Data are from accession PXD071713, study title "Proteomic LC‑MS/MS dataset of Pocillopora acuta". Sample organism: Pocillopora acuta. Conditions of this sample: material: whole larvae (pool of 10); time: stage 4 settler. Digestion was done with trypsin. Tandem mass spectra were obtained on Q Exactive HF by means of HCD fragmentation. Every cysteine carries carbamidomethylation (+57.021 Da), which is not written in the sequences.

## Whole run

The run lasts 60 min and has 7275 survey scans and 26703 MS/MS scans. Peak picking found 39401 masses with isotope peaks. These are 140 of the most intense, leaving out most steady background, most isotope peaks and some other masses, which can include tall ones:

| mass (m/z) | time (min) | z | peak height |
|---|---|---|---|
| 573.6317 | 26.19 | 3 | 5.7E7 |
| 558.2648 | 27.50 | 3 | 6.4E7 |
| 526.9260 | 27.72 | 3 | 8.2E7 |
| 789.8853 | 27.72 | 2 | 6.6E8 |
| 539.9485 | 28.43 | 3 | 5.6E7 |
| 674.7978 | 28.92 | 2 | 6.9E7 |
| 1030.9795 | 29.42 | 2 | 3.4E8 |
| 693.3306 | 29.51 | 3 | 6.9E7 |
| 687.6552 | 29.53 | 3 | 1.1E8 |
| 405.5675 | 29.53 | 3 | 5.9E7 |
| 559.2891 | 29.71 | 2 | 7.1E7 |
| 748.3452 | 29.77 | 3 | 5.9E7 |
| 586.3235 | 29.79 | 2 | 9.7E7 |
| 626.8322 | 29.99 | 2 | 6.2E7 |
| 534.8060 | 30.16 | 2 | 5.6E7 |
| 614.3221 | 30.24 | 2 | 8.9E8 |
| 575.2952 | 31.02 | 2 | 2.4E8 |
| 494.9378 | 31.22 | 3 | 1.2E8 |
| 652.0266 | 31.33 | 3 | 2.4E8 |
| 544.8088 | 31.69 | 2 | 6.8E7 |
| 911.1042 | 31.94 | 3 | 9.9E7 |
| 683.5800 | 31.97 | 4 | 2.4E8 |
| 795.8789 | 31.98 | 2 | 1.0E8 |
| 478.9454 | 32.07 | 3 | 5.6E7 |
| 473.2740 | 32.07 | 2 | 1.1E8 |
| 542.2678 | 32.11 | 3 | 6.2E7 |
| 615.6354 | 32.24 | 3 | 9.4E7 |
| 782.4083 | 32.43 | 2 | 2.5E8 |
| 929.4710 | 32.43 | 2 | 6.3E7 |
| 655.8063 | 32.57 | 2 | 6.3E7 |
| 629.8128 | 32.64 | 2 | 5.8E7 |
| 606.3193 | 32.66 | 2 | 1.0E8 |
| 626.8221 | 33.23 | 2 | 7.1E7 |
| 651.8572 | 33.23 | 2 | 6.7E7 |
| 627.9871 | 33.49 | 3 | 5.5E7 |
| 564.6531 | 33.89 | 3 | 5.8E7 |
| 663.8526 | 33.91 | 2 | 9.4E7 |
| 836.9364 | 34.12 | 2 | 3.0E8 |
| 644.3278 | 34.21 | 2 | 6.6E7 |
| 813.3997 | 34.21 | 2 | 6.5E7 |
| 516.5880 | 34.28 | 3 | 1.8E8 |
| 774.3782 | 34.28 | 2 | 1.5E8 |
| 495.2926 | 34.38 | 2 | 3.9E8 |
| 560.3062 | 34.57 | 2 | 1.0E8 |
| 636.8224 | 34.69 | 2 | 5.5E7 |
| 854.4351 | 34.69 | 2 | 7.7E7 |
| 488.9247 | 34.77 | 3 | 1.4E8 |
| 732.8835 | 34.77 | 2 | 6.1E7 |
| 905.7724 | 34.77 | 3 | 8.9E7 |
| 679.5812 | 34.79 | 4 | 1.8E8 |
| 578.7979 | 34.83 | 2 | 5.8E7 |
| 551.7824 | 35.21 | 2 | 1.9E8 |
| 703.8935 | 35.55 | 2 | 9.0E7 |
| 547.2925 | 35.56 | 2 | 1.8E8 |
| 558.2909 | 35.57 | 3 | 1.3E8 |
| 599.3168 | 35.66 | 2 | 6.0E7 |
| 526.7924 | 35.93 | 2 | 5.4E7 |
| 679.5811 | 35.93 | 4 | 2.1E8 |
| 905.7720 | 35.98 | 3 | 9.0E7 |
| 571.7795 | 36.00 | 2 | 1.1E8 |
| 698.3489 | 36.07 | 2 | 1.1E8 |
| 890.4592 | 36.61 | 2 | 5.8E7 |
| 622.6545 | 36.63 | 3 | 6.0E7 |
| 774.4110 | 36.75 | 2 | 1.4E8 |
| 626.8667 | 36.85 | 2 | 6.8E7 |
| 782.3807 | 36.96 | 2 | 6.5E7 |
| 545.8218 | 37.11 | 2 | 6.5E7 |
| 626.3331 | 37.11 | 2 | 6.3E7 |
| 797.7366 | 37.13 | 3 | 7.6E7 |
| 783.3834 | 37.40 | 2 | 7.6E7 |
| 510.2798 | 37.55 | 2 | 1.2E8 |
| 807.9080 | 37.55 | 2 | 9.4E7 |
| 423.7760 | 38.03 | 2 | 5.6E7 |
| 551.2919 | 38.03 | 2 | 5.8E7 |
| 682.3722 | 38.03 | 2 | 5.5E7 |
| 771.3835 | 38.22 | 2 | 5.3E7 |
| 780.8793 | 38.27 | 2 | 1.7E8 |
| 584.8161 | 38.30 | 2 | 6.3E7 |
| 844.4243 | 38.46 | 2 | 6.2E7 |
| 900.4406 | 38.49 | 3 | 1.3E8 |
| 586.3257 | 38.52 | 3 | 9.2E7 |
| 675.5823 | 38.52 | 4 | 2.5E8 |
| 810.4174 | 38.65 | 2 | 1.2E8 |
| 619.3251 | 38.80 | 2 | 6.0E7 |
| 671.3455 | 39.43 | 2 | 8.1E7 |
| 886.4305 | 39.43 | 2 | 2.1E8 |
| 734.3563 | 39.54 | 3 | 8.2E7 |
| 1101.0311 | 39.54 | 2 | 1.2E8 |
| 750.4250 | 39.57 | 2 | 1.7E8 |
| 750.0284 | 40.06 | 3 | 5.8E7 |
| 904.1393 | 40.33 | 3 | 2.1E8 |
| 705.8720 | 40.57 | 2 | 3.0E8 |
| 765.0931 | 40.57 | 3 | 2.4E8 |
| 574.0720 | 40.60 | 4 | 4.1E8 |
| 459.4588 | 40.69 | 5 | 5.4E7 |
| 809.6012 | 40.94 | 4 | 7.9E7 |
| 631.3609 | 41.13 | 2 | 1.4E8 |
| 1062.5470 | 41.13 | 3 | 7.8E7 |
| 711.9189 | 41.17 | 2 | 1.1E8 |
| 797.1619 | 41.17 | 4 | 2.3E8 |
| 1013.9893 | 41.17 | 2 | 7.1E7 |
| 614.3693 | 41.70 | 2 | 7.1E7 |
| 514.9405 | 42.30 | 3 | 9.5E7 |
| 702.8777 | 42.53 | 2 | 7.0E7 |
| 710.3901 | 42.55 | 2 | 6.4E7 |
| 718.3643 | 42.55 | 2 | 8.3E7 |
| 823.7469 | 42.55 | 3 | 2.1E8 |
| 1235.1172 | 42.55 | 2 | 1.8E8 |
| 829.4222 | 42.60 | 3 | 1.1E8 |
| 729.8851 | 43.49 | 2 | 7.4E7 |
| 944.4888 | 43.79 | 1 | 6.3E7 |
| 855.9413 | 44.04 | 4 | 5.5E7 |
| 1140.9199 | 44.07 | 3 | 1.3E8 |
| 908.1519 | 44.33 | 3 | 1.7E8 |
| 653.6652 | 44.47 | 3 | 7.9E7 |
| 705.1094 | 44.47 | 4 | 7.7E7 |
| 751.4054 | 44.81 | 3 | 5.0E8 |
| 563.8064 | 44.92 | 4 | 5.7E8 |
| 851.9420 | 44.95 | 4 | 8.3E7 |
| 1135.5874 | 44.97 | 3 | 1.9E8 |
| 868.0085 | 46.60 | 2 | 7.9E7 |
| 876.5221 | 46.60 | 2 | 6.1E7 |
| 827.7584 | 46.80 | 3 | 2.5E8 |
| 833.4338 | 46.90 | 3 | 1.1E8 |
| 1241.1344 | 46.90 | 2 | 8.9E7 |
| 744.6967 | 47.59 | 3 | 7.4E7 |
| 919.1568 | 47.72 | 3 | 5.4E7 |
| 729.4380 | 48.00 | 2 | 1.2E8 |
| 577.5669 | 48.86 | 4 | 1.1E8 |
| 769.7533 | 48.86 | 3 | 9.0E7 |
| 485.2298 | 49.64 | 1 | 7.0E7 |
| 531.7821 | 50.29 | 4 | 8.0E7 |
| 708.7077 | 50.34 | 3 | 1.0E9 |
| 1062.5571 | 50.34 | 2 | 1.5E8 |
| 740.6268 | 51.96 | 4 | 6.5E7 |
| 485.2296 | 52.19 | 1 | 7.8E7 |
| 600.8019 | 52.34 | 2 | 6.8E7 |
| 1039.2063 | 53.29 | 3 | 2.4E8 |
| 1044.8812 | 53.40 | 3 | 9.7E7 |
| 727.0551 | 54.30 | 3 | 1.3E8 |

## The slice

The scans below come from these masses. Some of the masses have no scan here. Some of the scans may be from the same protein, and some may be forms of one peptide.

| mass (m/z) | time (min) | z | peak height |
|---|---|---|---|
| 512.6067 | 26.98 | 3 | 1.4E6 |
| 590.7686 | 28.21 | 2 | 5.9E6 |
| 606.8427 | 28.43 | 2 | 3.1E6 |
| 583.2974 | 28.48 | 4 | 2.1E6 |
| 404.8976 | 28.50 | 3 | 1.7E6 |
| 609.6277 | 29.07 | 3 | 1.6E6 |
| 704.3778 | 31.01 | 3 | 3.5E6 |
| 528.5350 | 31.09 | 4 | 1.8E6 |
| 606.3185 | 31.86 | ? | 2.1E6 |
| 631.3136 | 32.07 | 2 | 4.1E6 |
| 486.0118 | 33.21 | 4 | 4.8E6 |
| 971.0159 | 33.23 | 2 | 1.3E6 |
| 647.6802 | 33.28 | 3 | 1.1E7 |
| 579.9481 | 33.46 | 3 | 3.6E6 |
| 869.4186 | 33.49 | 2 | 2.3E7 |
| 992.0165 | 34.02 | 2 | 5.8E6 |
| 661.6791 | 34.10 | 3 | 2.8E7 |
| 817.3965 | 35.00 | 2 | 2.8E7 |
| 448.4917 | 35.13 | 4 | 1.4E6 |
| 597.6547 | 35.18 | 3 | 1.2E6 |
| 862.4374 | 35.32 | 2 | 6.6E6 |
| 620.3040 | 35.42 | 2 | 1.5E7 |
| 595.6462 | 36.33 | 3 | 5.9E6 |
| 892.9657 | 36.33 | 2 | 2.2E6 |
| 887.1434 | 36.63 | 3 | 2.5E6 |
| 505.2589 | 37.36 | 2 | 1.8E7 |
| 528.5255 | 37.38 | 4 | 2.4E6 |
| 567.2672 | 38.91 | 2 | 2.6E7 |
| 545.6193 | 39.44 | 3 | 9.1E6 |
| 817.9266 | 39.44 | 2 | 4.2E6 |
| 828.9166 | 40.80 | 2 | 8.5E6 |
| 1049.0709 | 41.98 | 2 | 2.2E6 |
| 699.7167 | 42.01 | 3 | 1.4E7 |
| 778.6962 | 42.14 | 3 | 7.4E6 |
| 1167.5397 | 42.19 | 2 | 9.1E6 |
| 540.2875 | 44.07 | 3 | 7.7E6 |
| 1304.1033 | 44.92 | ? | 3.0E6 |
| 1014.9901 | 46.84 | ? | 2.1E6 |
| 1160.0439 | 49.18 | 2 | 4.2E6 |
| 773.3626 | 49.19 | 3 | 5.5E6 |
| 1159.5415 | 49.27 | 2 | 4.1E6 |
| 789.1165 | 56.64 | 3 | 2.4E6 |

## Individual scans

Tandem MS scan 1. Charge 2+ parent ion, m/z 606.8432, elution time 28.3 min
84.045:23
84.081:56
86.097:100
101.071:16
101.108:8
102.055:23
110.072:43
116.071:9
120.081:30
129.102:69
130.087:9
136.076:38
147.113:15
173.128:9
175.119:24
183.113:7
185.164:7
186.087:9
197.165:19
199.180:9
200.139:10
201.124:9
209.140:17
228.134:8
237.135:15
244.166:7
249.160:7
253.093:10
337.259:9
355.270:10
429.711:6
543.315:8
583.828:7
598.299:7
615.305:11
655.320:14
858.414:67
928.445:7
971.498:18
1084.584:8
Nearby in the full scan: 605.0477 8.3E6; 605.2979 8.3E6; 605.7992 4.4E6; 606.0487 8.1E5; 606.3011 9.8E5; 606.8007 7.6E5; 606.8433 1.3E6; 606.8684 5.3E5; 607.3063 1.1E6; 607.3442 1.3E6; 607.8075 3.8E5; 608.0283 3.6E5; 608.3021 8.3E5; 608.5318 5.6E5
Proposed peptide: KLLPYYPYR
Conf.: near certain
Alternative assignments: -
From: Lipoxygenase domain-containing protein (PMEA_00015756, A0AAU9X1T8, Pocillopora meandrina)
Ion assignments: 84.08 -> imm. K-NH3, 86.10 -> imm. L/I, 101.11 -> a1, 136.08 -> imm. Y, 175.12 -> y1, 337.26 -> b3-H2O, 355.27 -> b3, 429.71 -> y6++, 598.30 -> y4, 858.41 -> y6, 971.50 -> y7, 1084.58 -> y8

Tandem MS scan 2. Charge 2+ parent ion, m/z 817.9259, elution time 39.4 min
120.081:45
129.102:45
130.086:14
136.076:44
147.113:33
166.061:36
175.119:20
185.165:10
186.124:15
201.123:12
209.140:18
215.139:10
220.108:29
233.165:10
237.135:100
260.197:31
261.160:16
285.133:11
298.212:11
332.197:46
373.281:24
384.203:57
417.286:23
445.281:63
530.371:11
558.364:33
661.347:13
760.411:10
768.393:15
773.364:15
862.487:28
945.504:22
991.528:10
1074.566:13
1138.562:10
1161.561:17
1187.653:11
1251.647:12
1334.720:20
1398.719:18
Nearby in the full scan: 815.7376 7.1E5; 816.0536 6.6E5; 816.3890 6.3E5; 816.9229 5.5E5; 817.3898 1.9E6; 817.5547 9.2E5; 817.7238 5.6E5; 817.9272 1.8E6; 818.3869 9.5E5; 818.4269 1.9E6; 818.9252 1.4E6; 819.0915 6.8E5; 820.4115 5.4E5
Proposed peptide: VHFLM[Oxidation]EPFCVVLK
Conf.: near certain
Alternative assignments: -
From: Lipoxygenase domain-containing protein (PMEA_00015756, A0AAU9X1T8, Pocillopora meandrina)
Ion assignments: 120.08 -> imm. F, 129.10 -> y1-H2O, 130.09 -> y1-NH3, 147.11 -> y1, 209.14 -> a2, 233.17 -> FL-CO internal, 237.14 -> b2, 260.20 -> y2, 261.16 -> FL internal, 285.13 -> HF internal, 384.20 -> b3, 768.39 -> y12++, 773.36 -> b6, 862.49 -> y7, 991.53 -> y8, 1074.57 -> y9-CH4SO, 1138.56 -> y9, 1187.65 -> y10-CH4SO, 1251.65 -> y10, 1334.72 -> y11-CH4SO, 1398.72 -> y11

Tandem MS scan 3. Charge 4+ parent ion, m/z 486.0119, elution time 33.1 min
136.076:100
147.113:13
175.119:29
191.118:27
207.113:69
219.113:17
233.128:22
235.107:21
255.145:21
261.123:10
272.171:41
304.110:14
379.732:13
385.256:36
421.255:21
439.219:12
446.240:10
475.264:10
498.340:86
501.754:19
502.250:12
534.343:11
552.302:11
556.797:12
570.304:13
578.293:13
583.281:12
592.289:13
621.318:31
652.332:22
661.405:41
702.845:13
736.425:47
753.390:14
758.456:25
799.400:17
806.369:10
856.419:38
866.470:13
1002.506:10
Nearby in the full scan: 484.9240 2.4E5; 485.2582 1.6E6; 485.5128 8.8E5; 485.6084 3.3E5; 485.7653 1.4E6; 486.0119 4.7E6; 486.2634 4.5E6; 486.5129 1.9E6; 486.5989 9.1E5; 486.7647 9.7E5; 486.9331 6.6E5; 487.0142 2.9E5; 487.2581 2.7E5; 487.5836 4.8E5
Proposed peptide: RKEDNYLTYPYLIPR
Conf.: near certain
Alternative assignments: -
From: Lipoxygenase domain-containing protein (PMEA_00015756, A0AAU9X1T8, Pocillopora meandrina)
Ion assignments: 136.08 -> imm. Y, 175.12 -> y1, 233.13 -> YP-CO internal, 255.15 -> y2-NH3, 261.12 -> YP internal, 272.17 -> y2, 379.73 -> y6++, 385.26 -> y3, 498.34 -> y4, 501.75 -> b8-H2O++, 502.25 -> b8-NH3++, 583.28 -> b9-H2O++, 592.29 -> b9++, 661.41 -> y5, 758.46 -> y6, 1002.51 -> b8-H2O

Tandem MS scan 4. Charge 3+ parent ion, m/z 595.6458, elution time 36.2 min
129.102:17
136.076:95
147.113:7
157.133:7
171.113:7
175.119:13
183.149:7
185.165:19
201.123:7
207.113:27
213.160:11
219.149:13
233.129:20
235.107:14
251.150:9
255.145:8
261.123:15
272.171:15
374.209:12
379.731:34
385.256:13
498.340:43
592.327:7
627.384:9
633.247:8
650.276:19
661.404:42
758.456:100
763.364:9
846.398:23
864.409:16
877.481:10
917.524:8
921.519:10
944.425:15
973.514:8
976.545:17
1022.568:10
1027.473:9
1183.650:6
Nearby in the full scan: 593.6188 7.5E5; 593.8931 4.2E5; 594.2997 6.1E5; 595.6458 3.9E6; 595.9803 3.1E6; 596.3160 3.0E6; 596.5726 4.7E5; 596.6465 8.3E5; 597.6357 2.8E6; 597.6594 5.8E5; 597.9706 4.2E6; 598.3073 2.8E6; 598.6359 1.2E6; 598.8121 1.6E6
Relative to scan 3, this peptide measures about 156.10 Da lighter. Shared peaks include scan 3's y1, y2, y3, y4, y5, y6 and y6++.
Proposed peptide: KEDNYLTYPYLIPR
Conf.: near certain
Alternative assignments: -
From: Lipoxygenase domain-containing protein (PMEA_00015756, A0AAU9X1T8, Pocillopora meandrina)
Ion assignments: 136.08 -> imm. Y, 175.12 -> y1, 233.13 -> YP-CO internal, 235.11 -> b4-H2O++, 255.15 -> y2-NH3, 261.12 -> YP internal, 272.17 -> y2, 374.21 -> PYL internal, 379.73 -> y6++, 385.26 -> y3, 498.34 -> y4, 633.25 -> b5-NH3, 650.28 -> b5, 661.40 -> y5, 758.46 -> y6, 763.36 -> b6, 846.40 -> b7-H2O, 864.41 -> b7, 921.52 -> y7, 1022.57 -> y8, 1027.47 -> b8

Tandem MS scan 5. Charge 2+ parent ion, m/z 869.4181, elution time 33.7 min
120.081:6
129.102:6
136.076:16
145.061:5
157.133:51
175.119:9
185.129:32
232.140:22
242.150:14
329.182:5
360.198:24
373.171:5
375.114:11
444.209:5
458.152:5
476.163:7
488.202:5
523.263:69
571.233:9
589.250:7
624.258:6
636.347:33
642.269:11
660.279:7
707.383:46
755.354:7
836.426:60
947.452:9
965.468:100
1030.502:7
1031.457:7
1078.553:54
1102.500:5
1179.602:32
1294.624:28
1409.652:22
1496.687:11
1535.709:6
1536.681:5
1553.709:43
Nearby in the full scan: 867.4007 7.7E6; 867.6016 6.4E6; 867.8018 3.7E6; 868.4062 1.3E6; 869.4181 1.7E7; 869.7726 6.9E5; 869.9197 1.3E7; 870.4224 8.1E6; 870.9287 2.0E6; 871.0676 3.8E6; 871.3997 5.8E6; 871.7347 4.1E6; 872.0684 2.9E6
Proposed peptide: ALGSDDTLEEAIYQGR
Conf.: near certain
Alternative assignments: -
From: Lipoxygenase domain-containing protein (PMEA_00015756, A0AAU9X1T8, Pocillopora meandrina)
Ion assignments: 136.08 -> imm. Y, 145.06 -> GS internal, 157.13 -> a2, 175.12 -> y1, 185.13 -> b2, 232.14 -> y2, 242.15 -> b3, 329.18 -> b4, 360.20 -> y3, 373.17 -> LGSD internal, 375.11 -> GSDD internal, 444.21 -> b5, 523.26 -> y4, 636.35 -> y5, 642.27 -> b7-H2O, 660.28 -> b7, 707.38 -> y6, 755.35 -> b8-H2O, 836.43 -> y7, 947.45 -> y8-H2O, 965.47 -> y8, 1031.46 -> b10, 1078.55 -> y9, 1179.60 -> y10, 1294.62 -> y11, 1409.65 -> y12, 1496.69 -> y13, 1535.71 -> y14-H2O, 1536.68 -> y14-NH3, 1553.71 -> y14

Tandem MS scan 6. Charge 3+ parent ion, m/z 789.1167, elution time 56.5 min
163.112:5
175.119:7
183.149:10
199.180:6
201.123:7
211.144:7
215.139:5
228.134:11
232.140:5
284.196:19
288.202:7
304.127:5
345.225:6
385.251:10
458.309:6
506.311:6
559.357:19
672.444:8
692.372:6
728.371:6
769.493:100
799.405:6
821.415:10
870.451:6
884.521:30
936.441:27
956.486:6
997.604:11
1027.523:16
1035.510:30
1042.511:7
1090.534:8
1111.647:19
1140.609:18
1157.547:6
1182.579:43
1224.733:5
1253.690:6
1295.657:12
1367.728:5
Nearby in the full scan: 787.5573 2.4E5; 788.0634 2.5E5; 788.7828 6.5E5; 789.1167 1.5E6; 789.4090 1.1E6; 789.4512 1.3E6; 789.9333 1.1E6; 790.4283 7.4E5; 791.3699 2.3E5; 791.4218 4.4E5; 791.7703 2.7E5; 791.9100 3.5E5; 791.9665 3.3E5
Proposed peptide: LKFSPYGYALLNLDPLTLIGR isolated at M+1
Conf.: near certain
Alternative assignments: -
From: Lipoxygenase domain-containing protein (PMEA_00015756, A0AAU9X1T8, Pocillopora meandrina)
Ion assignments: 175.12 -> y1, 183.15 -> PL-CO internal, 211.14 -> PL internal, 215.14 -> LT internal, 228.13 -> LN internal, 232.14 -> y2, 284.20 -> LIG internal, 345.23 -> y3, 385.25 -> y7++, 458.31 -> y4, 559.36 -> y5, 672.44 -> y6, 769.49 -> y7, 884.52 -> y8, 956.49 -> b8, 997.60 -> y9, 1027.52 -> b9, 1111.65 -> y10, 1140.61 -> b10, 1224.73 -> y11, 1253.69 -> b11, 1367.73 -> b12

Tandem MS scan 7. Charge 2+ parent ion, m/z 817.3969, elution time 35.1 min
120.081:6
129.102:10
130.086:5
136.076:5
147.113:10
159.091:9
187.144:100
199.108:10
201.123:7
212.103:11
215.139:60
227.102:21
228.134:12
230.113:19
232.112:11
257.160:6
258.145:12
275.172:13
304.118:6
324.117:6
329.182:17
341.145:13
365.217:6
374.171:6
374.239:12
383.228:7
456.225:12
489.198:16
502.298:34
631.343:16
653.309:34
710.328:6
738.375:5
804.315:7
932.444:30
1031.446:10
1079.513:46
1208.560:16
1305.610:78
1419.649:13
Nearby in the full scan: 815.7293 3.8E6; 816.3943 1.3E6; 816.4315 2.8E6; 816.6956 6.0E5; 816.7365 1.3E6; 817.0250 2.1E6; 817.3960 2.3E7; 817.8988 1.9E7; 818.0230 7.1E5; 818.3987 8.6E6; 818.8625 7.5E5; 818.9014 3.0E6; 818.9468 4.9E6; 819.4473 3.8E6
Proposed peptide: TLNPEFDWEGAVQK
Conf.: near certain
Alternative assignments: -
From: Lipoxygenase domain-containing protein (PMEA_00015756, A0AAU9X1T8, Pocillopora meandrina)
Ion assignments: 120.08 -> imm. F, 129.10 -> y1-H2O, 130.09 -> y1-NH3, 147.11 -> y1, 159.09 -> imm. W, 187.14 -> a2, 199.11 -> PE-CO internal, 212.10 -> NP internal, 215.14 -> b2, 227.10 -> PE internal, 228.13 -> LN internal, 257.16 -> y2-H2O, 258.15 -> y2-NH3, 275.17 -> y2, 329.18 -> b3, 341.15 -> NPE internal, 374.17 -> PEF internal, 374.24 -> y3, 489.20 -> PEFD internal, 502.30 -> y5, 631.34 -> y6, 653.31 -> y11++, 710.33 -> y12++, 804.32 -> PEFDWE internal, 932.44 -> y8, 1079.51 -> y9, 1208.56 -> y10, 1305.61 -> y11, 1419.65 -> y12

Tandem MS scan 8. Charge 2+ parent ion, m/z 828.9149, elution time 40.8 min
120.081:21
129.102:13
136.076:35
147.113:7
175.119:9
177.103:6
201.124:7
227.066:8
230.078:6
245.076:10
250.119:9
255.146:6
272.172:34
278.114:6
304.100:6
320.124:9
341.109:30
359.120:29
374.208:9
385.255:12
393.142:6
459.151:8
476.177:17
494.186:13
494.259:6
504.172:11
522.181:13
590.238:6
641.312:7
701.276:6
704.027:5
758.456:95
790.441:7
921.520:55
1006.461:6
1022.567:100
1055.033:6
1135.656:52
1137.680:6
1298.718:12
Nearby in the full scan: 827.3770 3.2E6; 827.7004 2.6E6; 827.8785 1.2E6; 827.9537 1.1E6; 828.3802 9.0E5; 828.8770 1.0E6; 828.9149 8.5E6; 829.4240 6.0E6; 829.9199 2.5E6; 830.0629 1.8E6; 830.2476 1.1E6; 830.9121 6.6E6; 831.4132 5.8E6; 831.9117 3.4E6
Against scan 4, the neutral mass is about 128.10 Da lighter. Recurring here: scan 4's y1, y2, y3, y6, y7 and y8. Shifted by that mass: that scan's b5 to 522.18 (b4 here).
Proposed peptide: EDNYLTYPYLIPR
Conf.: near certain
Alternative assignments: -
From: Lipoxygenase domain-containing protein (PMEA_00015756, A0AAU9X1T8, Pocillopora meandrina)
Ion assignments: 136.08 -> imm. Y, 175.12 -> y1, 227.07 -> b2-H2O, 230.08 -> DN internal, 245.08 -> b2, 250.12 -> NY-CO internal, 255.15 -> y2-NH3, 272.17 -> y2, 278.11 -> NY internal, 341.11 -> b3-H2O, 359.12 -> b3, 374.21 -> PYL internal, 385.26 -> y3, 393.14 -> DNY internal, 494.19 -> a4, 504.17 -> b4-H2O, 522.18 -> b4, 758.46 -> y6, 921.52 -> y7, 1022.57 -> y8, 1135.66 -> y9, 1298.72 -> y10

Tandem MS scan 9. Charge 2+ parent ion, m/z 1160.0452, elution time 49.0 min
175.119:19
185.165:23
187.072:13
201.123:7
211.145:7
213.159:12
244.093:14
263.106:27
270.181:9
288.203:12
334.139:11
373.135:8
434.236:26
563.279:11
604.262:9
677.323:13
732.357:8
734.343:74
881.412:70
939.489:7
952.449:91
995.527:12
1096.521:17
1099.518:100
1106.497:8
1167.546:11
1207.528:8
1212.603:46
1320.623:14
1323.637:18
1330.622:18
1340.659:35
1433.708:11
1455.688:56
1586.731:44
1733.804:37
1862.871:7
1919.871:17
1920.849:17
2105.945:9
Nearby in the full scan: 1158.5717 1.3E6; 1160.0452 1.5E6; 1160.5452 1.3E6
Proposed peptide: LVGEGEFMDQLFAFGNEGTTR isolated at M+1
Conf.: very likely
Alternative assignments: -
From: Lipoxygenase domain-containing protein (PMEA_00015756, A0AAU9X1T8, Pocillopora meandrina)
Ion assignments: 175.12 -> y1, 185.17 -> a2, 187.07 -> GE internal, 213.16 -> b2, 244.09 -> DQ internal, 270.18 -> b3, 334.14 -> GEF internal, 373.14 -> GEGE internal, 434.24 -> y4, 563.28 -> y5, 677.32 -> y6, 732.36 -> b7, 734.34 -> y7, 881.41 -> y8, 952.45 -> y9, 1099.52 -> y10, 1212.60 -> y11, 1323.64 -> y12-NH3, 1340.66 -> y12, 1455.69 -> y13, 1586.73 -> y14, 1733.80 -> y15, 1919.87 -> y17

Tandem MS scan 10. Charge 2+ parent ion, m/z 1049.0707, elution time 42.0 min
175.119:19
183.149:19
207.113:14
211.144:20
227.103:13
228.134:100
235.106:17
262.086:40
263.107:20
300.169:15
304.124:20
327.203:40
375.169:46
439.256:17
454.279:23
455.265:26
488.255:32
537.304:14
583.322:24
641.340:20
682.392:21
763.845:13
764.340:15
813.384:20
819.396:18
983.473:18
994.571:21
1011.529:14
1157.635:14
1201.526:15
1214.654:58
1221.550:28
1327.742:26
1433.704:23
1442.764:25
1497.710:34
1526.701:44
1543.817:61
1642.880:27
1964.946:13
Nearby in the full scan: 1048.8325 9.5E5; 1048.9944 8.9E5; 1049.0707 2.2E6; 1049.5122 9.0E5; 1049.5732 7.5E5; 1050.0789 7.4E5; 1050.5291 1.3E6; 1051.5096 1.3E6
Proposed peptide: LNVQVTDLGYAQIVEHLGK
Conf.: near certain
Alternative assignments: -
From: Lipoxygenase domain-containing protein (PMEA_00015756, A0AAU9X1T8, Pocillopora meandrina)
Ion assignments: 207.11 -> YA-CO internal, 228.13 -> b2, 235.11 -> YA internal, 327.20 -> b3, 454.28 -> y4, 455.27 -> b4, 537.30 -> b5-NH3, 583.32 -> y5, 682.39 -> y6, 994.57 -> y9, 1157.64 -> y10, 1214.65 -> y11, 1327.74 -> y12, 1442.76 -> y13, 1543.82 -> y14, 1642.88 -> y15

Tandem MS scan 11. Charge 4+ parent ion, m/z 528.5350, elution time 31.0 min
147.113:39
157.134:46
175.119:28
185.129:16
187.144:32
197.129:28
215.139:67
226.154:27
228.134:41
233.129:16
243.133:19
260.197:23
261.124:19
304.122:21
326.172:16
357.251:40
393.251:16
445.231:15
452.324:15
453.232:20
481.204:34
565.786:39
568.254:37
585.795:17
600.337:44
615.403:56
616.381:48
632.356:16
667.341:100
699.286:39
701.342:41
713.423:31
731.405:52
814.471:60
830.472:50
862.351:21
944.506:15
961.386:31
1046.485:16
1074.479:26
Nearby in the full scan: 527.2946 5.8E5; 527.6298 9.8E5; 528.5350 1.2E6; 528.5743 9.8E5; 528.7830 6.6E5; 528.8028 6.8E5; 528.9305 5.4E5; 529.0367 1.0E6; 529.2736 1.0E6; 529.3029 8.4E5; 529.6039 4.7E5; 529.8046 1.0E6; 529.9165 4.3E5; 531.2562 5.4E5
Proposed peptide: KLLPYYPYRDDGEQILK
Conf.: very likely
Alternative assignments: -
From: a variant or close relative of Lipoxygenase domain-containing protein (PMEA_00015756, A0AAU9X1T8, Pocillopora meandrina)
Ion assignments: 147.11 -> y1, 187.14 -> y3++, 260.20 -> y2, 445.23 -> y11+++, 452.32 -> b4, 667.34 -> y11++

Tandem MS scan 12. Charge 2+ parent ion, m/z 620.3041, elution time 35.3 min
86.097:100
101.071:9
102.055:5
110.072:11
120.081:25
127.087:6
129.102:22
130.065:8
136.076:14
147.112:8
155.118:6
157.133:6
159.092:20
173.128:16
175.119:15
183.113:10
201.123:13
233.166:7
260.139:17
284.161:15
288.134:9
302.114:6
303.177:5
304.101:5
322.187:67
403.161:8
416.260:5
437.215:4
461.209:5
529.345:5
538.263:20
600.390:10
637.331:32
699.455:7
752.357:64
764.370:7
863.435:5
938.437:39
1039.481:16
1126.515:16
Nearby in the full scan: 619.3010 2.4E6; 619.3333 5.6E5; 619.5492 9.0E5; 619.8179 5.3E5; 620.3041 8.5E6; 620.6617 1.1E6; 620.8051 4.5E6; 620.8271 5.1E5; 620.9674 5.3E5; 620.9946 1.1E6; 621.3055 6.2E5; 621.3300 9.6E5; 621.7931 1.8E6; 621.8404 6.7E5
Proposed peptide: LSTWDVTDFR
Conf.: near certain
Alternative assignments: -
From: Lipoxygenase domain-containing protein (PMEA_00015756, A0AAU9X1T8, Pocillopora meandrina)
Ion assignments: 86.10 -> imm. L/I, 120.08 -> imm. F, 159.09 -> imm. W, 173.13 -> a2, 175.12 -> y1, 183.11 -> b2-H2O, 201.12 -> b2, 260.14 -> TW-CO internal, 284.16 -> b3-H2O, 288.13 -> TW internal, 302.11 -> WD internal, 322.19 -> y2, 403.16 -> TWD internal, 437.22 -> y3, 461.21 -> y7-NH3++, 538.26 -> y4, 637.33 -> y5, 752.36 -> y6, 938.44 -> y7, 1039.48 -> y8, 1126.52 -> y9

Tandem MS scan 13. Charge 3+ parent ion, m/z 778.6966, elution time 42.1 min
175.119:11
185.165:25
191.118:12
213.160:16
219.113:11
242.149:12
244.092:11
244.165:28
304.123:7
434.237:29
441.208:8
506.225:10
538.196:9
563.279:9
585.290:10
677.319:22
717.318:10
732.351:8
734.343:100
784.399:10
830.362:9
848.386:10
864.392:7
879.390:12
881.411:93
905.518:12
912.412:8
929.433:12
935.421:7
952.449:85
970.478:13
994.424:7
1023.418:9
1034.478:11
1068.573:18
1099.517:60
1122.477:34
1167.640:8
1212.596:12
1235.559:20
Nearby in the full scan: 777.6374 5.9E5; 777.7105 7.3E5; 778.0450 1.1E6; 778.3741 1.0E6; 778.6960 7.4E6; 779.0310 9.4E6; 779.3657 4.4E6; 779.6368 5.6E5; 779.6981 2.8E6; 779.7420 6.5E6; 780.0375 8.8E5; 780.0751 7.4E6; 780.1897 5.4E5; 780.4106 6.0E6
Proposed peptide: LVGEGEFM[Oxidation]DQLFAFGNEGTTR
Conf.: near certain
Alternative assignments: -
From: Lipoxygenase domain-containing protein (PMEA_00015756, A0AAU9X1T8, Pocillopora meandrina)
Ion assignments: 175.12 -> y1, 185.17 -> a2, 191.12 -> FA-CO internal, 213.16 -> b2, 219.11 -> FA internal, 242.15 -> QL internal, 244.09 -> DQ internal, 434.24 -> y4, 441.21 -> y8++, 538.20 -> FM[Oxidation]DQ internal, 563.28 -> y5, 585.29 -> b6, 677.32 -> y6, 717.32 -> y7-NH3, 732.35 -> b7, 734.34 -> y7, 864.39 -> y8-NH3, 879.39 -> b8, 881.41 -> y8, 935.42 -> y9-NH3, 952.45 -> y9, 994.42 -> b9, 1099.52 -> y10, 1122.48 -> b10, 1212.60 -> y11, 1235.56 -> b11

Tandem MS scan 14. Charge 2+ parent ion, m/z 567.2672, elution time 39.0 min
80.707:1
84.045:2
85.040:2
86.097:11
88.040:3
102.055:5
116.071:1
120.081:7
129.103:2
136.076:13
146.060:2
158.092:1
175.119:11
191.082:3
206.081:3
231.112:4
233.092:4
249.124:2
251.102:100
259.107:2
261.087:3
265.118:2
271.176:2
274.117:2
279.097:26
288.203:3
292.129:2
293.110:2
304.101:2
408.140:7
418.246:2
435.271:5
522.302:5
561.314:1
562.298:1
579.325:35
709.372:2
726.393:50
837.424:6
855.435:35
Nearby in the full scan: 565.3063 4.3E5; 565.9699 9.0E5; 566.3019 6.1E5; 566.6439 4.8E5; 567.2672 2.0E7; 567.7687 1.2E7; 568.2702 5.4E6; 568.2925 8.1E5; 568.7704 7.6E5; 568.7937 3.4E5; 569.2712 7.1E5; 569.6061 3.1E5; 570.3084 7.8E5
Proposed peptide: DYEFGSFLR
Conf.: near certain
Alternative assignments: -
From: Lipoxygenase domain-containing protein (PMEA_00015756, A0AAU9X1T8, Pocillopora meandrina)
Ion assignments: 84.05 -> imm. E-H2O, 86.10 -> imm. L/I, 88.04 -> a1, 102.06 -> imm. E, 120.08 -> imm. F, 136.08 -> imm. Y, 158.09 -> y1-NH3, 175.12 -> y1, 251.10 -> a2, 261.09 -> b2-H2O, 265.12 -> YE-CO internal, 271.18 -> y2-NH3, 274.12 -> FGS-H2O internal, 279.10 -> b2, 288.20 -> y2, 292.13 -> FGS internal, 293.11 -> YE internal, 408.14 -> b3, 418.25 -> y3-NH3, 435.27 -> y3, 522.30 -> y4, 561.31 -> y5-H2O, 562.30 -> y5-NH3, 579.33 -> y5, 709.37 -> y6-NH3, 726.39 -> y6, 837.42 -> y7-H2O, 855.44 -> y7

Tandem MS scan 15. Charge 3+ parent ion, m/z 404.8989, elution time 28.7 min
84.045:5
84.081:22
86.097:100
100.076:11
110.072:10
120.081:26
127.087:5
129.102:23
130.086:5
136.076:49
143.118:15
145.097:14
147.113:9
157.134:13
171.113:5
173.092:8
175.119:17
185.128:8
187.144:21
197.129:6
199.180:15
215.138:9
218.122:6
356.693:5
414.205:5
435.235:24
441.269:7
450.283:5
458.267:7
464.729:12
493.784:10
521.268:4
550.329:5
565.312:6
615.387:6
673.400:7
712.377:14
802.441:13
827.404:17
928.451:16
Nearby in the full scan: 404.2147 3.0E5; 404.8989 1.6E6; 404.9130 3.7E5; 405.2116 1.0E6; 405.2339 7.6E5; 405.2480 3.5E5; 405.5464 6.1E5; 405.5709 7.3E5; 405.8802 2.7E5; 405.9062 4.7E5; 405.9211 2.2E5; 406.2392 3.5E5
Proposed peptide: KLLPYYPYR
Conf.: likely
Alternative assignments: -
From: Lipoxygenase domain-containing protein (PMEA_00015756, A0AAU9X1T8, Pocillopora meandrina), if the peptide is right
Ion assignments: 84.08 -> imm. K-NH3, 86.10 -> imm. L/I, 136.08 -> imm. Y, 175.12 -> y1, 218.12 -> y3++, 435.24 -> y3, 615.39 -> b5

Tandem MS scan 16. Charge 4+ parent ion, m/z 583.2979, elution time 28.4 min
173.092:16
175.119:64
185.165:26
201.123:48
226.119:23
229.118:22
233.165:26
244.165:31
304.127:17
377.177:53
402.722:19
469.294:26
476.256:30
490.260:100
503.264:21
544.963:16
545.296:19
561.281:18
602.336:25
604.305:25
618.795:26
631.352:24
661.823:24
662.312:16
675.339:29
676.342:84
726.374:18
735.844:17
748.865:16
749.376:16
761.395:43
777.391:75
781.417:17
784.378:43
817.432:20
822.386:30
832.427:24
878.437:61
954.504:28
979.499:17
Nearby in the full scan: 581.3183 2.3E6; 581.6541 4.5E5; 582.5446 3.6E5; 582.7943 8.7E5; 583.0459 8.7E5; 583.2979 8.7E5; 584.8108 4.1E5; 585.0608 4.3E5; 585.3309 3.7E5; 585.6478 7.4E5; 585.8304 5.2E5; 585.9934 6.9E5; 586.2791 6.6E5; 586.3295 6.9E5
Proposed peptide: RPSKYEAFIDDKTTWISDR isolated at M+2
Conf.: near certain
Alternative assignments: -
From: Lipoxygenase domain-containing protein (PMEA_00015756, A0AAU9X1T8, Pocillopora meandrina)
Ion assignments: 175.12 -> y1, 201.12 -> IS internal, 229.12 -> ID internal, 377.18 -> y3, 469.29 -> b4, 490.26 -> y4, 561.28 -> y9++, 604.31 -> b10++, 618.80 -> y10++, 661.82 -> b11++, 675.34 -> y11++, 676.34 -> y5, 748.87 -> y12++, 761.40 -> b6, 777.39 -> y6, 832.43 -> b7, 878.44 -> y7, 979.50 -> b8

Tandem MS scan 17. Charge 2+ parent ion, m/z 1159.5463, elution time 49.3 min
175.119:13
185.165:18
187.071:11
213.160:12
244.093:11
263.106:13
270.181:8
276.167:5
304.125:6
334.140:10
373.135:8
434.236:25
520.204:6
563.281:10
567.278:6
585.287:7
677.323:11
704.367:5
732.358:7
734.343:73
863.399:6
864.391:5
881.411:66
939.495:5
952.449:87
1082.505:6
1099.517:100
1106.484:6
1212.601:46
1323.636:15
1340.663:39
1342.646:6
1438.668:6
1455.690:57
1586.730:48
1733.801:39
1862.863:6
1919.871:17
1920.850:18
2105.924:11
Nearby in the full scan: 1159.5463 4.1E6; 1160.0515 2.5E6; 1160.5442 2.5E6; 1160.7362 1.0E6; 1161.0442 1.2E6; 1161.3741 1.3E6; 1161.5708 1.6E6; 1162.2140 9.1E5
Compared with scan 13, the neutral mass is about 15.99 Da lighter. The peaks in common include scan 13's y4, y5, y6, y7, y8, y9, y10 and y11. Shifted by that mass: scan 13's b8 to 863.40, b10 to 1106.48.
Proposed peptide: LVGEGEFMDQLFAFGNEGTTR
Conf.: near certain
Alternative assignments: -
From: Lipoxygenase domain-containing protein (PMEA_00015756, A0AAU9X1T8, Pocillopora meandrina)
Ion assignments: 175.12 -> y1, 185.17 -> a2, 187.07 -> GE internal, 213.16 -> b2, 244.09 -> DQ internal, 270.18 -> b3, 276.17 -> y2, 334.14 -> GEF internal, 373.14 -> GEGE internal, 434.24 -> y4, 563.28 -> y5, 567.28 -> b6-H2O, 585.29 -> b6, 677.32 -> y6, 704.37 -> a7, 732.36 -> b7, 734.34 -> y7, 863.40 -> b8, 864.39 -> y8-NH3, 881.41 -> y8, 952.45 -> y9, 1099.52 -> y10, 1106.48 -> b10, 1212.60 -> y11, 1323.64 -> y12-NH3, 1340.66 -> y12, 1438.67 -> y13-NH3, 1455.69 -> y13, 1586.73 -> y14, 1733.80 -> y15, 1919.87 -> y17, 2105.92 -> y19

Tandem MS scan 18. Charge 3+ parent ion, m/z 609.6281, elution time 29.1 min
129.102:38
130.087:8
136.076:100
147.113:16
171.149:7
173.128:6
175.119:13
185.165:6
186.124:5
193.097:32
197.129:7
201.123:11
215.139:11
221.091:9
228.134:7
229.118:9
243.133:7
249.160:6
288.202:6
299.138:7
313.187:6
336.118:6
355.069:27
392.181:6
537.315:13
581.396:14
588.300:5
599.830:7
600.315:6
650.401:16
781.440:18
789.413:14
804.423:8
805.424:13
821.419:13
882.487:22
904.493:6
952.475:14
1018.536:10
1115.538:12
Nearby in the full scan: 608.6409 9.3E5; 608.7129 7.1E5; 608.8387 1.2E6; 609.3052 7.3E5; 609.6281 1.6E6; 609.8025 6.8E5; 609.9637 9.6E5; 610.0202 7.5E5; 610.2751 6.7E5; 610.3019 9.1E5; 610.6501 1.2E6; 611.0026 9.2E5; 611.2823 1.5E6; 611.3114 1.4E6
Proposed peptide: GYVDLYYYGNEDVKK isolated at M+1
Conf.: very likely
Alternative assignments: -
From: a variant or close relative of Lipoxygenase domain-containing protein (PMEA_00015756, A0AAU9X1T8, Pocillopora meandrina)
Ion assignments: 129.10 -> y1-H2O, 130.09 -> y1-NH3, 136.08 -> imm. Y, 147.11 -> y1, 193.10 -> a2, 221.09 -> b2, 392.18 -> DLY internal, 789.41 -> y7, 952.48 -> y8, 1115.54 -> y9

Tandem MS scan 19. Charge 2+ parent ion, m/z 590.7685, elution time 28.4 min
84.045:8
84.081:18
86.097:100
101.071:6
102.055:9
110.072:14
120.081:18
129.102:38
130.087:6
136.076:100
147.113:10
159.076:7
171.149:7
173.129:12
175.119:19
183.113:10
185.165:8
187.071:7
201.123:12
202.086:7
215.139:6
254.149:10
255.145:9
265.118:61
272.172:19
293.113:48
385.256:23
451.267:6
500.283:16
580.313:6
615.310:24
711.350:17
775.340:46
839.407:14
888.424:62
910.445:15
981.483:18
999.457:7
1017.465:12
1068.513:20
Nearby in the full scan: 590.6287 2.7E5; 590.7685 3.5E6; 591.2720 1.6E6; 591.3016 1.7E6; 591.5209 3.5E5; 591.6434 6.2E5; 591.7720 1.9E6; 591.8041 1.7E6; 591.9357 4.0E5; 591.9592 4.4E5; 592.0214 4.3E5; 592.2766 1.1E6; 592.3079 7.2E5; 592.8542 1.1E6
Proposed peptide: YELCDDLPR
Conf.: near certain
Alternative assignments: -
From: Lipoxygenase domain-containing protein (PMEA_00015756, A0AAU9X1T8, Pocillopora meandrina)
Ion assignments: 84.05 -> imm. E-H2O, 86.10 -> imm. L/I, 102.06 -> imm. E, 136.08 -> imm. Y, 175.12 -> y1, 255.15 -> y2-NH3, 265.12 -> a2, 272.17 -> y2, 293.11 -> b2, 385.26 -> y3, 500.28 -> y4, 615.31 -> y5, 775.34 -> y6, 888.42 -> y7, 999.46 -> y8-H2O, 1017.47 -> y8

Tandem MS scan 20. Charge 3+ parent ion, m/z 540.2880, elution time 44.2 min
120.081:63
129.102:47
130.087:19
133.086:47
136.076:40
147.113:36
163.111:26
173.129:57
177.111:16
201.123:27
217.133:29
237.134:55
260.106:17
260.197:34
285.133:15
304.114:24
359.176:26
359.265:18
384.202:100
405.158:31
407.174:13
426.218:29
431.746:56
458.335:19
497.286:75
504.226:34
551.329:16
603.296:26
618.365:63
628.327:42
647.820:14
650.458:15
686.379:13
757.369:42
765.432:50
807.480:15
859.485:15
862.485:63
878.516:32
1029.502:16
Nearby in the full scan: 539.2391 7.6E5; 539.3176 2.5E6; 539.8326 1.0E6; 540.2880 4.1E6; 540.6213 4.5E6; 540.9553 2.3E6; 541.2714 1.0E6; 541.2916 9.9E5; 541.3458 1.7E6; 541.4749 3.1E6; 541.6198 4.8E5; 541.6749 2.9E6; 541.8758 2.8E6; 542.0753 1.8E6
Against scan 2, the neutral mass is about 16.00 Da lighter. Recurring here: scan 2's b2, b3, y1, y2 and y7. Shifted by that mass: that scan's b6 to 757.37.
Proposed peptide: VHFLMEPFCVVLK
Conf.: near certain
Alternative assignments: -
From: Lipoxygenase domain-containing protein (PMEA_00015756, A0AAU9X1T8, Pocillopora meandrina)
Ion assignments: 120.08 -> imm. F, 129.10 -> y1-H2O, 130.09 -> y1-NH3, 147.11 -> y1, 237.13 -> b2, 260.11 -> CV internal, 260.20 -> y2, 285.13 -> HF internal, 359.18 -> CVV internal, 359.27 -> y3, 384.20 -> b3, 405.16 -> PFC internal, 407.17 -> FCV internal, 431.75 -> y7++, 458.34 -> y4, 497.29 -> b4, 504.23 -> PFCV internal, 603.30 -> PFCVV internal, 618.37 -> y5, 628.33 -> b5, 757.37 -> b6, 765.43 -> y6, 862.49 -> y7

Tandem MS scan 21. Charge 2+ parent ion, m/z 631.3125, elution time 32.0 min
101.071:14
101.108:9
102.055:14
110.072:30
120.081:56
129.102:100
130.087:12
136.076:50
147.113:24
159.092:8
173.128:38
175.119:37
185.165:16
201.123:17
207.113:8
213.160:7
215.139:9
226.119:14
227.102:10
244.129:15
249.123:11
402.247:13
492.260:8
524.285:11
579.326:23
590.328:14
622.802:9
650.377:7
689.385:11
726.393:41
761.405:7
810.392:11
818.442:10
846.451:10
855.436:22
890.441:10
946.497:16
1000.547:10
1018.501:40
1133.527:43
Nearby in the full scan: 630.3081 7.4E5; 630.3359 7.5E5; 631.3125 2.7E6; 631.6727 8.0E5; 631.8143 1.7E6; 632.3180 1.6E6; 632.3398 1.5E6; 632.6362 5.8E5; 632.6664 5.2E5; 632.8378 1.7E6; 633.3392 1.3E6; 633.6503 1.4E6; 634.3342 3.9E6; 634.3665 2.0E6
Compared with scan 14, the neutral mass is about 128.09 Da heavier. Recurring here: scan 14's y1, y5, y6 and y7.
Proposed peptide: KDYEFGSFLR
Conf.: near certain
Alternative assignments: -
From: Lipoxygenase domain-containing protein (PMEA_00015756, A0AAU9X1T8, Pocillopora meandrina)
Ion assignments: 101.11 -> a1, 102.06 -> imm. E, 120.08 -> imm. F, 136.08 -> imm. Y, 175.12 -> y1, 226.12 -> b2-H2O, 227.10 -> b2-NH3, 244.13 -> b2, 579.33 -> y5, 622.80 -> precursor-NH3++, 726.39 -> y6, 855.44 -> y7, 1018.50 -> y8, 1133.53 -> y9

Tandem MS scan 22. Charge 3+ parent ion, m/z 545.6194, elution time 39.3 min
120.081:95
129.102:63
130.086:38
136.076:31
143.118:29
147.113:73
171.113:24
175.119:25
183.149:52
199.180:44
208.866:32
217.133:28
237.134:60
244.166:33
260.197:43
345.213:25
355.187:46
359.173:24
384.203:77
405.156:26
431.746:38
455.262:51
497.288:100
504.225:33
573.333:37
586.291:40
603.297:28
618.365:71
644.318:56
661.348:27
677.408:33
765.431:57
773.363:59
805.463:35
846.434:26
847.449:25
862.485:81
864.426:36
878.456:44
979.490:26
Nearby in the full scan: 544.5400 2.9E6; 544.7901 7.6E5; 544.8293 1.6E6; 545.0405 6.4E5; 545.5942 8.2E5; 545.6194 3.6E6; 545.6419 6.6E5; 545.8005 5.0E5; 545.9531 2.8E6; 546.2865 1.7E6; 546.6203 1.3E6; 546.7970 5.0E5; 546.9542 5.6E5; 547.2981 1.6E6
The same neutral mass as scan 2, in a different charge state and at about the same time. The peaks in common include scan 2's b2, b3, b6, y1, y2 and y7.
Proposed peptide: VHFLM[Oxidation]EPFCVVLK
Conf.: near certain
Alternative assignments: -
From: Lipoxygenase domain-containing protein (PMEA_00015756, A0AAU9X1T8, Pocillopora meandrina)
Ion assignments: 120.08 -> imm. F, 129.10 -> y1-H2O, 130.09 -> y1-NH3, 147.11 -> y1, 237.13 -> b2, 260.20 -> y2, 359.17 -> CVV internal, 384.20 -> b3, 405.16 -> PFC internal, 431.75 -> y7++, 497.29 -> b4, 504.23 -> PFCV internal, 603.30 -> PFCVV internal, 618.37 -> y5, 644.32 -> b5, 765.43 -> y6, 773.36 -> b6, 862.49 -> y7

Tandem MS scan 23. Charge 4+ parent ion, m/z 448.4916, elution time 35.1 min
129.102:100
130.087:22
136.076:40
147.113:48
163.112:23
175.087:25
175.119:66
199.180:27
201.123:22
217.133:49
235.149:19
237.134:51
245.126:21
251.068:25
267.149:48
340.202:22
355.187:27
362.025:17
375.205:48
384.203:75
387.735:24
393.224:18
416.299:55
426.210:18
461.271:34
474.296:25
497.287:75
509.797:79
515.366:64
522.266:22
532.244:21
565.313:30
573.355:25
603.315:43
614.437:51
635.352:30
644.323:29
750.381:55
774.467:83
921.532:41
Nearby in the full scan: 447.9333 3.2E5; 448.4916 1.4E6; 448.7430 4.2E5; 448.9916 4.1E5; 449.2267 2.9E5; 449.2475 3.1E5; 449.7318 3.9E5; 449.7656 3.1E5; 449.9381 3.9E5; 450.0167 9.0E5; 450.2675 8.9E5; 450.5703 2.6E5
Relative to scan 2, the neutral mass is about 156.10 Da heavier. The peaks in common include that scan's b2 and b3. Shifted by that mass: that scan's y2 to 416.30 (y3 here).
Proposed peptide: VHFLM[Oxidation]EPFCVVLKR
Conf.: near certain
Alternative assignments: -
From: Lipoxygenase domain-containing protein (PMEA_00015756, A0AAU9X1T8, Pocillopora meandrina)
Ion assignments: 175.12 -> y1, 217.13 -> PF-CO internal, 237.13 -> b2, 245.13 -> PF internal, 340.20 -> y8+++, 384.20 -> b3, 387.74 -> y6++, 416.30 -> y3, 461.27 -> y7++, 497.29 -> b4, 509.80 -> y8++, 515.37 -> y4, 565.31 -> y9-H2O++, 614.44 -> y5, 644.32 -> b5, 774.47 -> y6, 921.53 -> y7

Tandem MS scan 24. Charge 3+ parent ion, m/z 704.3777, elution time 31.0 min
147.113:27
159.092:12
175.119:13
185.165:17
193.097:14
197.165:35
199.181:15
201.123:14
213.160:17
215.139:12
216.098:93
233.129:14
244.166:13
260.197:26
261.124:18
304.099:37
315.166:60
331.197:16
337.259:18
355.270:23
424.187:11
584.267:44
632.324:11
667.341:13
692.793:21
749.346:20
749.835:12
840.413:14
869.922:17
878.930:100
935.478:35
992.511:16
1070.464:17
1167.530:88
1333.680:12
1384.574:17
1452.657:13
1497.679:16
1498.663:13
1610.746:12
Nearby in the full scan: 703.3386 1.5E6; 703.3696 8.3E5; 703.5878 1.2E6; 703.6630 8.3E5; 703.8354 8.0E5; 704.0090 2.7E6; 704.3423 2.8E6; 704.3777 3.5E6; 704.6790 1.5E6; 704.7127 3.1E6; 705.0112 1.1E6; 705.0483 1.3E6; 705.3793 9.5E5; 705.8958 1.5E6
Same neutral mass as scan 11, in a different charge state and at about the same time. The peaks in common include that scan's y1, y2 and y11++.
Proposed peptide: KLLPYYPYRDDGEQILK
Conf.: very likely
Alternative assignments: -
From: a variant or close relative of Lipoxygenase domain-containing protein (PMEA_00015756, A0AAU9X1T8, Pocillopora meandrina)
Ion assignments: 147.11 -> y1, 260.20 -> y2, 337.26 -> b3-H2O, 355.27 -> b3, 424.19 -> PYY internal, 667.34 -> y11++, 869.92 -> b14++, 878.93 -> y14++, 935.48 -> y15++, 1333.68 -> y11
Apparently also in the isolation window: TNVIVMGDLPDDAHVSDSPK (3+), giving 216.10 -> b2, 244.17 -> y2, 315.17 -> b3, 331.20 -> y3, 632.32 -> y6, 1167.53 -> y11, 1452.66 -> y14

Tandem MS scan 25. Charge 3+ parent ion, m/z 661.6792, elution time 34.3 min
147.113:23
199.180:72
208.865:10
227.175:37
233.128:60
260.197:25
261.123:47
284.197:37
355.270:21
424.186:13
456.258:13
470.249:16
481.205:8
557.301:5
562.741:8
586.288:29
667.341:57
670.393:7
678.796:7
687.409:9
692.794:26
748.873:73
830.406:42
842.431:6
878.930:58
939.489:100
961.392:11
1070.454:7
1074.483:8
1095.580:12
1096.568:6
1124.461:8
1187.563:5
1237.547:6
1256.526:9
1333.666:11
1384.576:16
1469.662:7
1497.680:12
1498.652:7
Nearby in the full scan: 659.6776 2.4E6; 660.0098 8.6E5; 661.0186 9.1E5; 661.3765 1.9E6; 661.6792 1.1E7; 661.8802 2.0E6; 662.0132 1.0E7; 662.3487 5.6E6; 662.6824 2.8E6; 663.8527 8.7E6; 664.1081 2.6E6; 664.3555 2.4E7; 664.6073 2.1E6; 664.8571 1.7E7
Against scan 11, this peptide measures about 128.10 Da lighter. Shared peaks include scan 11's y1, y2 and y11++.
Proposed peptide: LLPYYPYRDDGEQILK
Conf.: very likely
Alternative assignments: -
From: a variant or close relative of Lipoxygenase domain-containing protein (PMEA_00015756, A0AAU9X1T8, Pocillopora meandrina)
Ion assignments: 147.11 -> y1, 199.18 -> a2, 227.18 -> b2, 233.13 -> PY-CO internal, 260.20 -> y2, 261.12 -> PY internal, 355.27 -> y3-H2O, 424.19 -> PYY internal, 586.29 -> y14+++, 667.34 -> y11++, 687.41 -> y6, 748.87 -> y12++, 830.41 -> y13++, 878.93 -> y14++, 1333.67 -> y11

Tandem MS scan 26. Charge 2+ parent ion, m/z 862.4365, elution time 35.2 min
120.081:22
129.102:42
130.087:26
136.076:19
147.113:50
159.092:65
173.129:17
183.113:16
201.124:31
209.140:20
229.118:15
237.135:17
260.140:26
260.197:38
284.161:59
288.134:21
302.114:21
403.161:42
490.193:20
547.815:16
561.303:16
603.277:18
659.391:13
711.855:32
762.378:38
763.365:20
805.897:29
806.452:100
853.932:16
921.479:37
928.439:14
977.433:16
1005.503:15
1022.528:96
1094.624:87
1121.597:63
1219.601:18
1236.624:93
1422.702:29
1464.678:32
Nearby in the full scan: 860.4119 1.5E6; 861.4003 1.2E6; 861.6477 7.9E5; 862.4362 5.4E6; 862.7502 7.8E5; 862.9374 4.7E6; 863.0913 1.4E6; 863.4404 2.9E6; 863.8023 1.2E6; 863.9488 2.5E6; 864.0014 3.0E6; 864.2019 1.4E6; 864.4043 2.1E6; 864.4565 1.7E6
Compared with scan 12, this peptide measures about 484.26 Da heavier. Recurring here: that scan's b2. Moved by the same mass: that scan's y1 to 659.39 (y5 here), y2 to 806.45 (y6 here), y3 to 921.48 (y7 here), y4 to 1022.53 (y8 here), y5 to 1121.60 (y9 here).
Proposed peptide: LSTWDVTDFRNEIK
Conf.: near certain
Alternative assignments: -
From: Lipoxygenase domain-containing protein (PMEA_00015756, A0AAU9X1T8, Pocillopora meandrina)
Ion assignments: 120.08 -> imm. F, 129.10 -> y1-H2O, 130.09 -> y1-NH3, 147.11 -> y1, 159.09 -> imm. W, 173.13 -> a2, 183.11 -> b2-H2O, 201.12 -> b2, 260.14 -> TW-CO internal, 260.20 -> y2, 284.16 -> b3-H2O, 288.13 -> TW internal, 302.11 -> WD internal, 403.16 -> TWD internal, 490.19 -> STWD internal, 561.30 -> y9++, 603.28 -> b5, 659.39 -> y5, 711.86 -> y11++, 762.38 -> y12++, 805.90 -> y13++, 806.45 -> y6, 921.48 -> y7, 1005.50 -> y8-NH3, 1022.53 -> y8, 1121.60 -> y9, 1219.60 -> y10-NH3, 1236.62 -> y10, 1422.70 -> y11, 1464.68 -> b12

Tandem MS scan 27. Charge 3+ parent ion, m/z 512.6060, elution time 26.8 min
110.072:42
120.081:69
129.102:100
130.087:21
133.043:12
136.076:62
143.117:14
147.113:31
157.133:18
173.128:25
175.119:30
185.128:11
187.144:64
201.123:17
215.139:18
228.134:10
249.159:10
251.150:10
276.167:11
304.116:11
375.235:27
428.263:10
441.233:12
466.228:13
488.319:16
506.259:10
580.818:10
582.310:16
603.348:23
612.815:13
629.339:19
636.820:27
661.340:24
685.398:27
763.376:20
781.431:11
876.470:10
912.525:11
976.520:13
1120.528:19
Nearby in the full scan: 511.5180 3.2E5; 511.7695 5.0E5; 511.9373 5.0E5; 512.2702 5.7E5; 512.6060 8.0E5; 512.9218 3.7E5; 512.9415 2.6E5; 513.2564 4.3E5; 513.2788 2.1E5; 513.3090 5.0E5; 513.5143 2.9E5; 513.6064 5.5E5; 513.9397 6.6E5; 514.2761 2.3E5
Proposed peptide: IATKDELCDIVTR isolated at M+2
Conf.: near certain
Alternative assignments: -
From: Lipoxygenase domain-containing protein (PMEA_00015756, A0AAU9X1T8, Pocillopora meandrina)
Ion assignments: 133.04 -> imm. C(cam), 157.13 -> a2, 175.12 -> y1, 185.13 -> b2, 276.17 -> y2, 375.24 -> y3, 466.23 -> b8++, 488.32 -> y4, 506.26 -> precursor-NH3+++, 603.35 -> y5, 763.38 -> y6, 1120.53 -> y9

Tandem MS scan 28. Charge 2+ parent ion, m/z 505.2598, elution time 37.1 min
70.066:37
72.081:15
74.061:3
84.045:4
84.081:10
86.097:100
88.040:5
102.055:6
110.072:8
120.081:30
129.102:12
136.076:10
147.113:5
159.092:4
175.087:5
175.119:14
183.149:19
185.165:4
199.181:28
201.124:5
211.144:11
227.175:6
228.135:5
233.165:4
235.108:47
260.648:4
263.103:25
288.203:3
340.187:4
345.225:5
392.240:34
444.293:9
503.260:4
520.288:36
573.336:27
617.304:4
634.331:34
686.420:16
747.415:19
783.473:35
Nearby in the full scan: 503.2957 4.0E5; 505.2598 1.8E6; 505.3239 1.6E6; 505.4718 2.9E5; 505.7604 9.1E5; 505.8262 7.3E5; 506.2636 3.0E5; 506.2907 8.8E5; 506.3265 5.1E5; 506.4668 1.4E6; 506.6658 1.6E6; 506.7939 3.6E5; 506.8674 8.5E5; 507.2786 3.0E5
Proposed peptide: DFINPFTR
Conf.: near certain
Alternative assignments: -
From: Lipoxygenase domain-containing protein (PMEA_00015756, A0AAU9X1T8, Pocillopora meandrina)
Ion assignments: 70.07 -> imm. P, 74.06 -> imm. T, 86.10 -> imm. L/I, 88.04 -> a1, 120.08 -> imm. F, 175.12 -> y1, 228.14 -> IN internal, 235.11 -> a2, 260.65 -> y4++, 263.10 -> b2, 503.26 -> y4-NH3, 520.29 -> y4, 617.30 -> y5-NH3, 634.33 -> y5, 747.42 -> y6

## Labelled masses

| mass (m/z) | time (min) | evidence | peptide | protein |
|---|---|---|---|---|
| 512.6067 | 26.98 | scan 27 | IATKDELCDIVTR isolated at M+2 | Lipoxygenase domain-containing protein (A0AAU9X1T8) |
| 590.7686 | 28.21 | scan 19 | YELCDDLPR | Lipoxygenase domain-containing protein (A0AAU9X1T8) |
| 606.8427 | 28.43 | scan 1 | KLLPYYPYR | Lipoxygenase domain-containing protein (A0AAU9X1T8) |
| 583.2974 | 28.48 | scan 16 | RPSKYEAFIDDKTTWISDR isolated at M+2 | Lipoxygenase domain-containing protein (A0AAU9X1T8) |
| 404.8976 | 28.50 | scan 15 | KLLPYYPYR (uncertain) | Lipoxygenase domain-containing protein (A0AAU9X1T8), if the peptide is right |
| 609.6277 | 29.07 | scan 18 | GYVDLYYYGNEDVKK isolated at M+1 | a variant or close relative of Lipoxygenase domain-containing protein (A0AAU9X1T8) |
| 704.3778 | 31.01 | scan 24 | KLLPYYPYRDDGEQILK | a variant or close relative of Lipoxygenase domain-containing protein (A0AAU9X1T8) |
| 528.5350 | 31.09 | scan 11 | KLLPYYPYRDDGEQILK | a variant or close relative of Lipoxygenase domain-containing protein (A0AAU9X1T8) |
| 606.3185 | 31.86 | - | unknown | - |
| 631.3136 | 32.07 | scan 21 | KDYEFGSFLR | Lipoxygenase domain-containing protein (A0AAU9X1T8) |
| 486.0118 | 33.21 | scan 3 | RKEDNYLTYPYLIPR | Lipoxygenase domain-containing protein (A0AAU9X1T8) |
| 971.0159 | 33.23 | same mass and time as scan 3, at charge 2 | RKEDNYLTYPYLIPR | Lipoxygenase domain-containing protein (A0AAU9X1T8) |
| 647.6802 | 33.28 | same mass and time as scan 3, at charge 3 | RKEDNYLTYPYLIPR | Lipoxygenase domain-containing protein (A0AAU9X1T8) |
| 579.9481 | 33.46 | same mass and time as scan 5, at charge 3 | ALGSDDTLEEAIYQGR | Lipoxygenase domain-containing protein (A0AAU9X1T8) |
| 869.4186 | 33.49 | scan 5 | ALGSDDTLEEAIYQGR | Lipoxygenase domain-containing protein (A0AAU9X1T8) |
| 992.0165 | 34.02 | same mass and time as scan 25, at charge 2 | LLPYYPYRDDGEQILK | a variant or close relative of Lipoxygenase domain-containing protein (A0AAU9X1T8) |
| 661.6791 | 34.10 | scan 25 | LLPYYPYRDDGEQILK | a variant or close relative of Lipoxygenase domain-containing protein (A0AAU9X1T8) |
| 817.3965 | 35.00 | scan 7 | TLNPEFDWEGAVQK | Lipoxygenase domain-containing protein (A0AAU9X1T8) |
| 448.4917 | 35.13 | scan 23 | VHFLM[Oxidation]EPFCVVLKR | Lipoxygenase domain-containing protein (A0AAU9X1T8) |
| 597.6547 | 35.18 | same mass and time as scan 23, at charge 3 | VHFLM[Oxidation]EPFCVVLKR | Lipoxygenase domain-containing protein (A0AAU9X1T8) |
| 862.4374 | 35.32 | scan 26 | LSTWDVTDFRNEIK | Lipoxygenase domain-containing protein (A0AAU9X1T8) |
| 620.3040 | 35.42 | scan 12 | LSTWDVTDFR | Lipoxygenase domain-containing protein (A0AAU9X1T8) |
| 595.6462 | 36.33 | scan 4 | KEDNYLTYPYLIPR | Lipoxygenase domain-containing protein (A0AAU9X1T8) |
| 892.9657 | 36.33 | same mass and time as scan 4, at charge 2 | KEDNYLTYPYLIPR | Lipoxygenase domain-containing protein (A0AAU9X1T8) |
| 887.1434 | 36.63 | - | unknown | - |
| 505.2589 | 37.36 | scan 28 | DFINPFTR | Lipoxygenase domain-containing protein (A0AAU9X1T8) |
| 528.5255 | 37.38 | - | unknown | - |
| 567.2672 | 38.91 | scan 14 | DYEFGSFLR | Lipoxygenase domain-containing protein (A0AAU9X1T8) |
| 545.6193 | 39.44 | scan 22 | VHFLM[Oxidation]EPFCVVLK | Lipoxygenase domain-containing protein (A0AAU9X1T8) |
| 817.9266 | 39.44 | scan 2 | VHFLM[Oxidation]EPFCVVLK | Lipoxygenase domain-containing protein (A0AAU9X1T8) |
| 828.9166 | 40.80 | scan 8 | EDNYLTYPYLIPR | Lipoxygenase domain-containing protein (A0AAU9X1T8) |
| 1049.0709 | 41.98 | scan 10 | LNVQVTDLGYAQIVEHLGK | Lipoxygenase domain-containing protein (A0AAU9X1T8) |
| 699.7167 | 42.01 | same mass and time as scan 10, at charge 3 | LNVQVTDLGYAQIVEHLGK | Lipoxygenase domain-containing protein (A0AAU9X1T8) |
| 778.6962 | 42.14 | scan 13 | LVGEGEFM[Oxidation]DQLFAFGNEGTTR | Lipoxygenase domain-containing protein (A0AAU9X1T8) |
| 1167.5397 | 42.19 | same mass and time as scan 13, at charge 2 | LVGEGEFM[Oxidation]DQLFAFGNEGTTR | Lipoxygenase domain-containing protein (A0AAU9X1T8) |
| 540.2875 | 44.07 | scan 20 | VHFLMEPFCVVLK | Lipoxygenase domain-containing protein (A0AAU9X1T8) |
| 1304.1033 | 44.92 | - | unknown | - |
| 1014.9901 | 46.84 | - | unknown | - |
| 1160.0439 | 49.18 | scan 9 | LVGEGEFMDQLFAFGNEGTTR isolated at M+1 | Lipoxygenase domain-containing protein (A0AAU9X1T8) |
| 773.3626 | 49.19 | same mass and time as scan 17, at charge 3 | LVGEGEFMDQLFAFGNEGTTR | Lipoxygenase domain-containing protein (A0AAU9X1T8) |
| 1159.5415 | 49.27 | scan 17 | LVGEGEFMDQLFAFGNEGTTR | Lipoxygenase domain-containing protein (A0AAU9X1T8) |
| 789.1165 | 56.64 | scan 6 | LKFSPYGYALLNLDPLTLIGR isolated at M+1 | Lipoxygenase domain-containing protein (A0AAU9X1T8) |

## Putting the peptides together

- Scans 1, 2, 3, 4, 5, 6, 7, 8, 9, 10, 11, 12, 13, 14, 16, 17, 18, 19, 20, 21, 22, 23, 24, 25, 26, 27 and 28: 22 peptides of Lipoxygenase domain-containing protein (PMEA_00015756, A0AAU9X1T8, Pocillopora meandrina) or of its close relatives. Scan 15 may belong here too.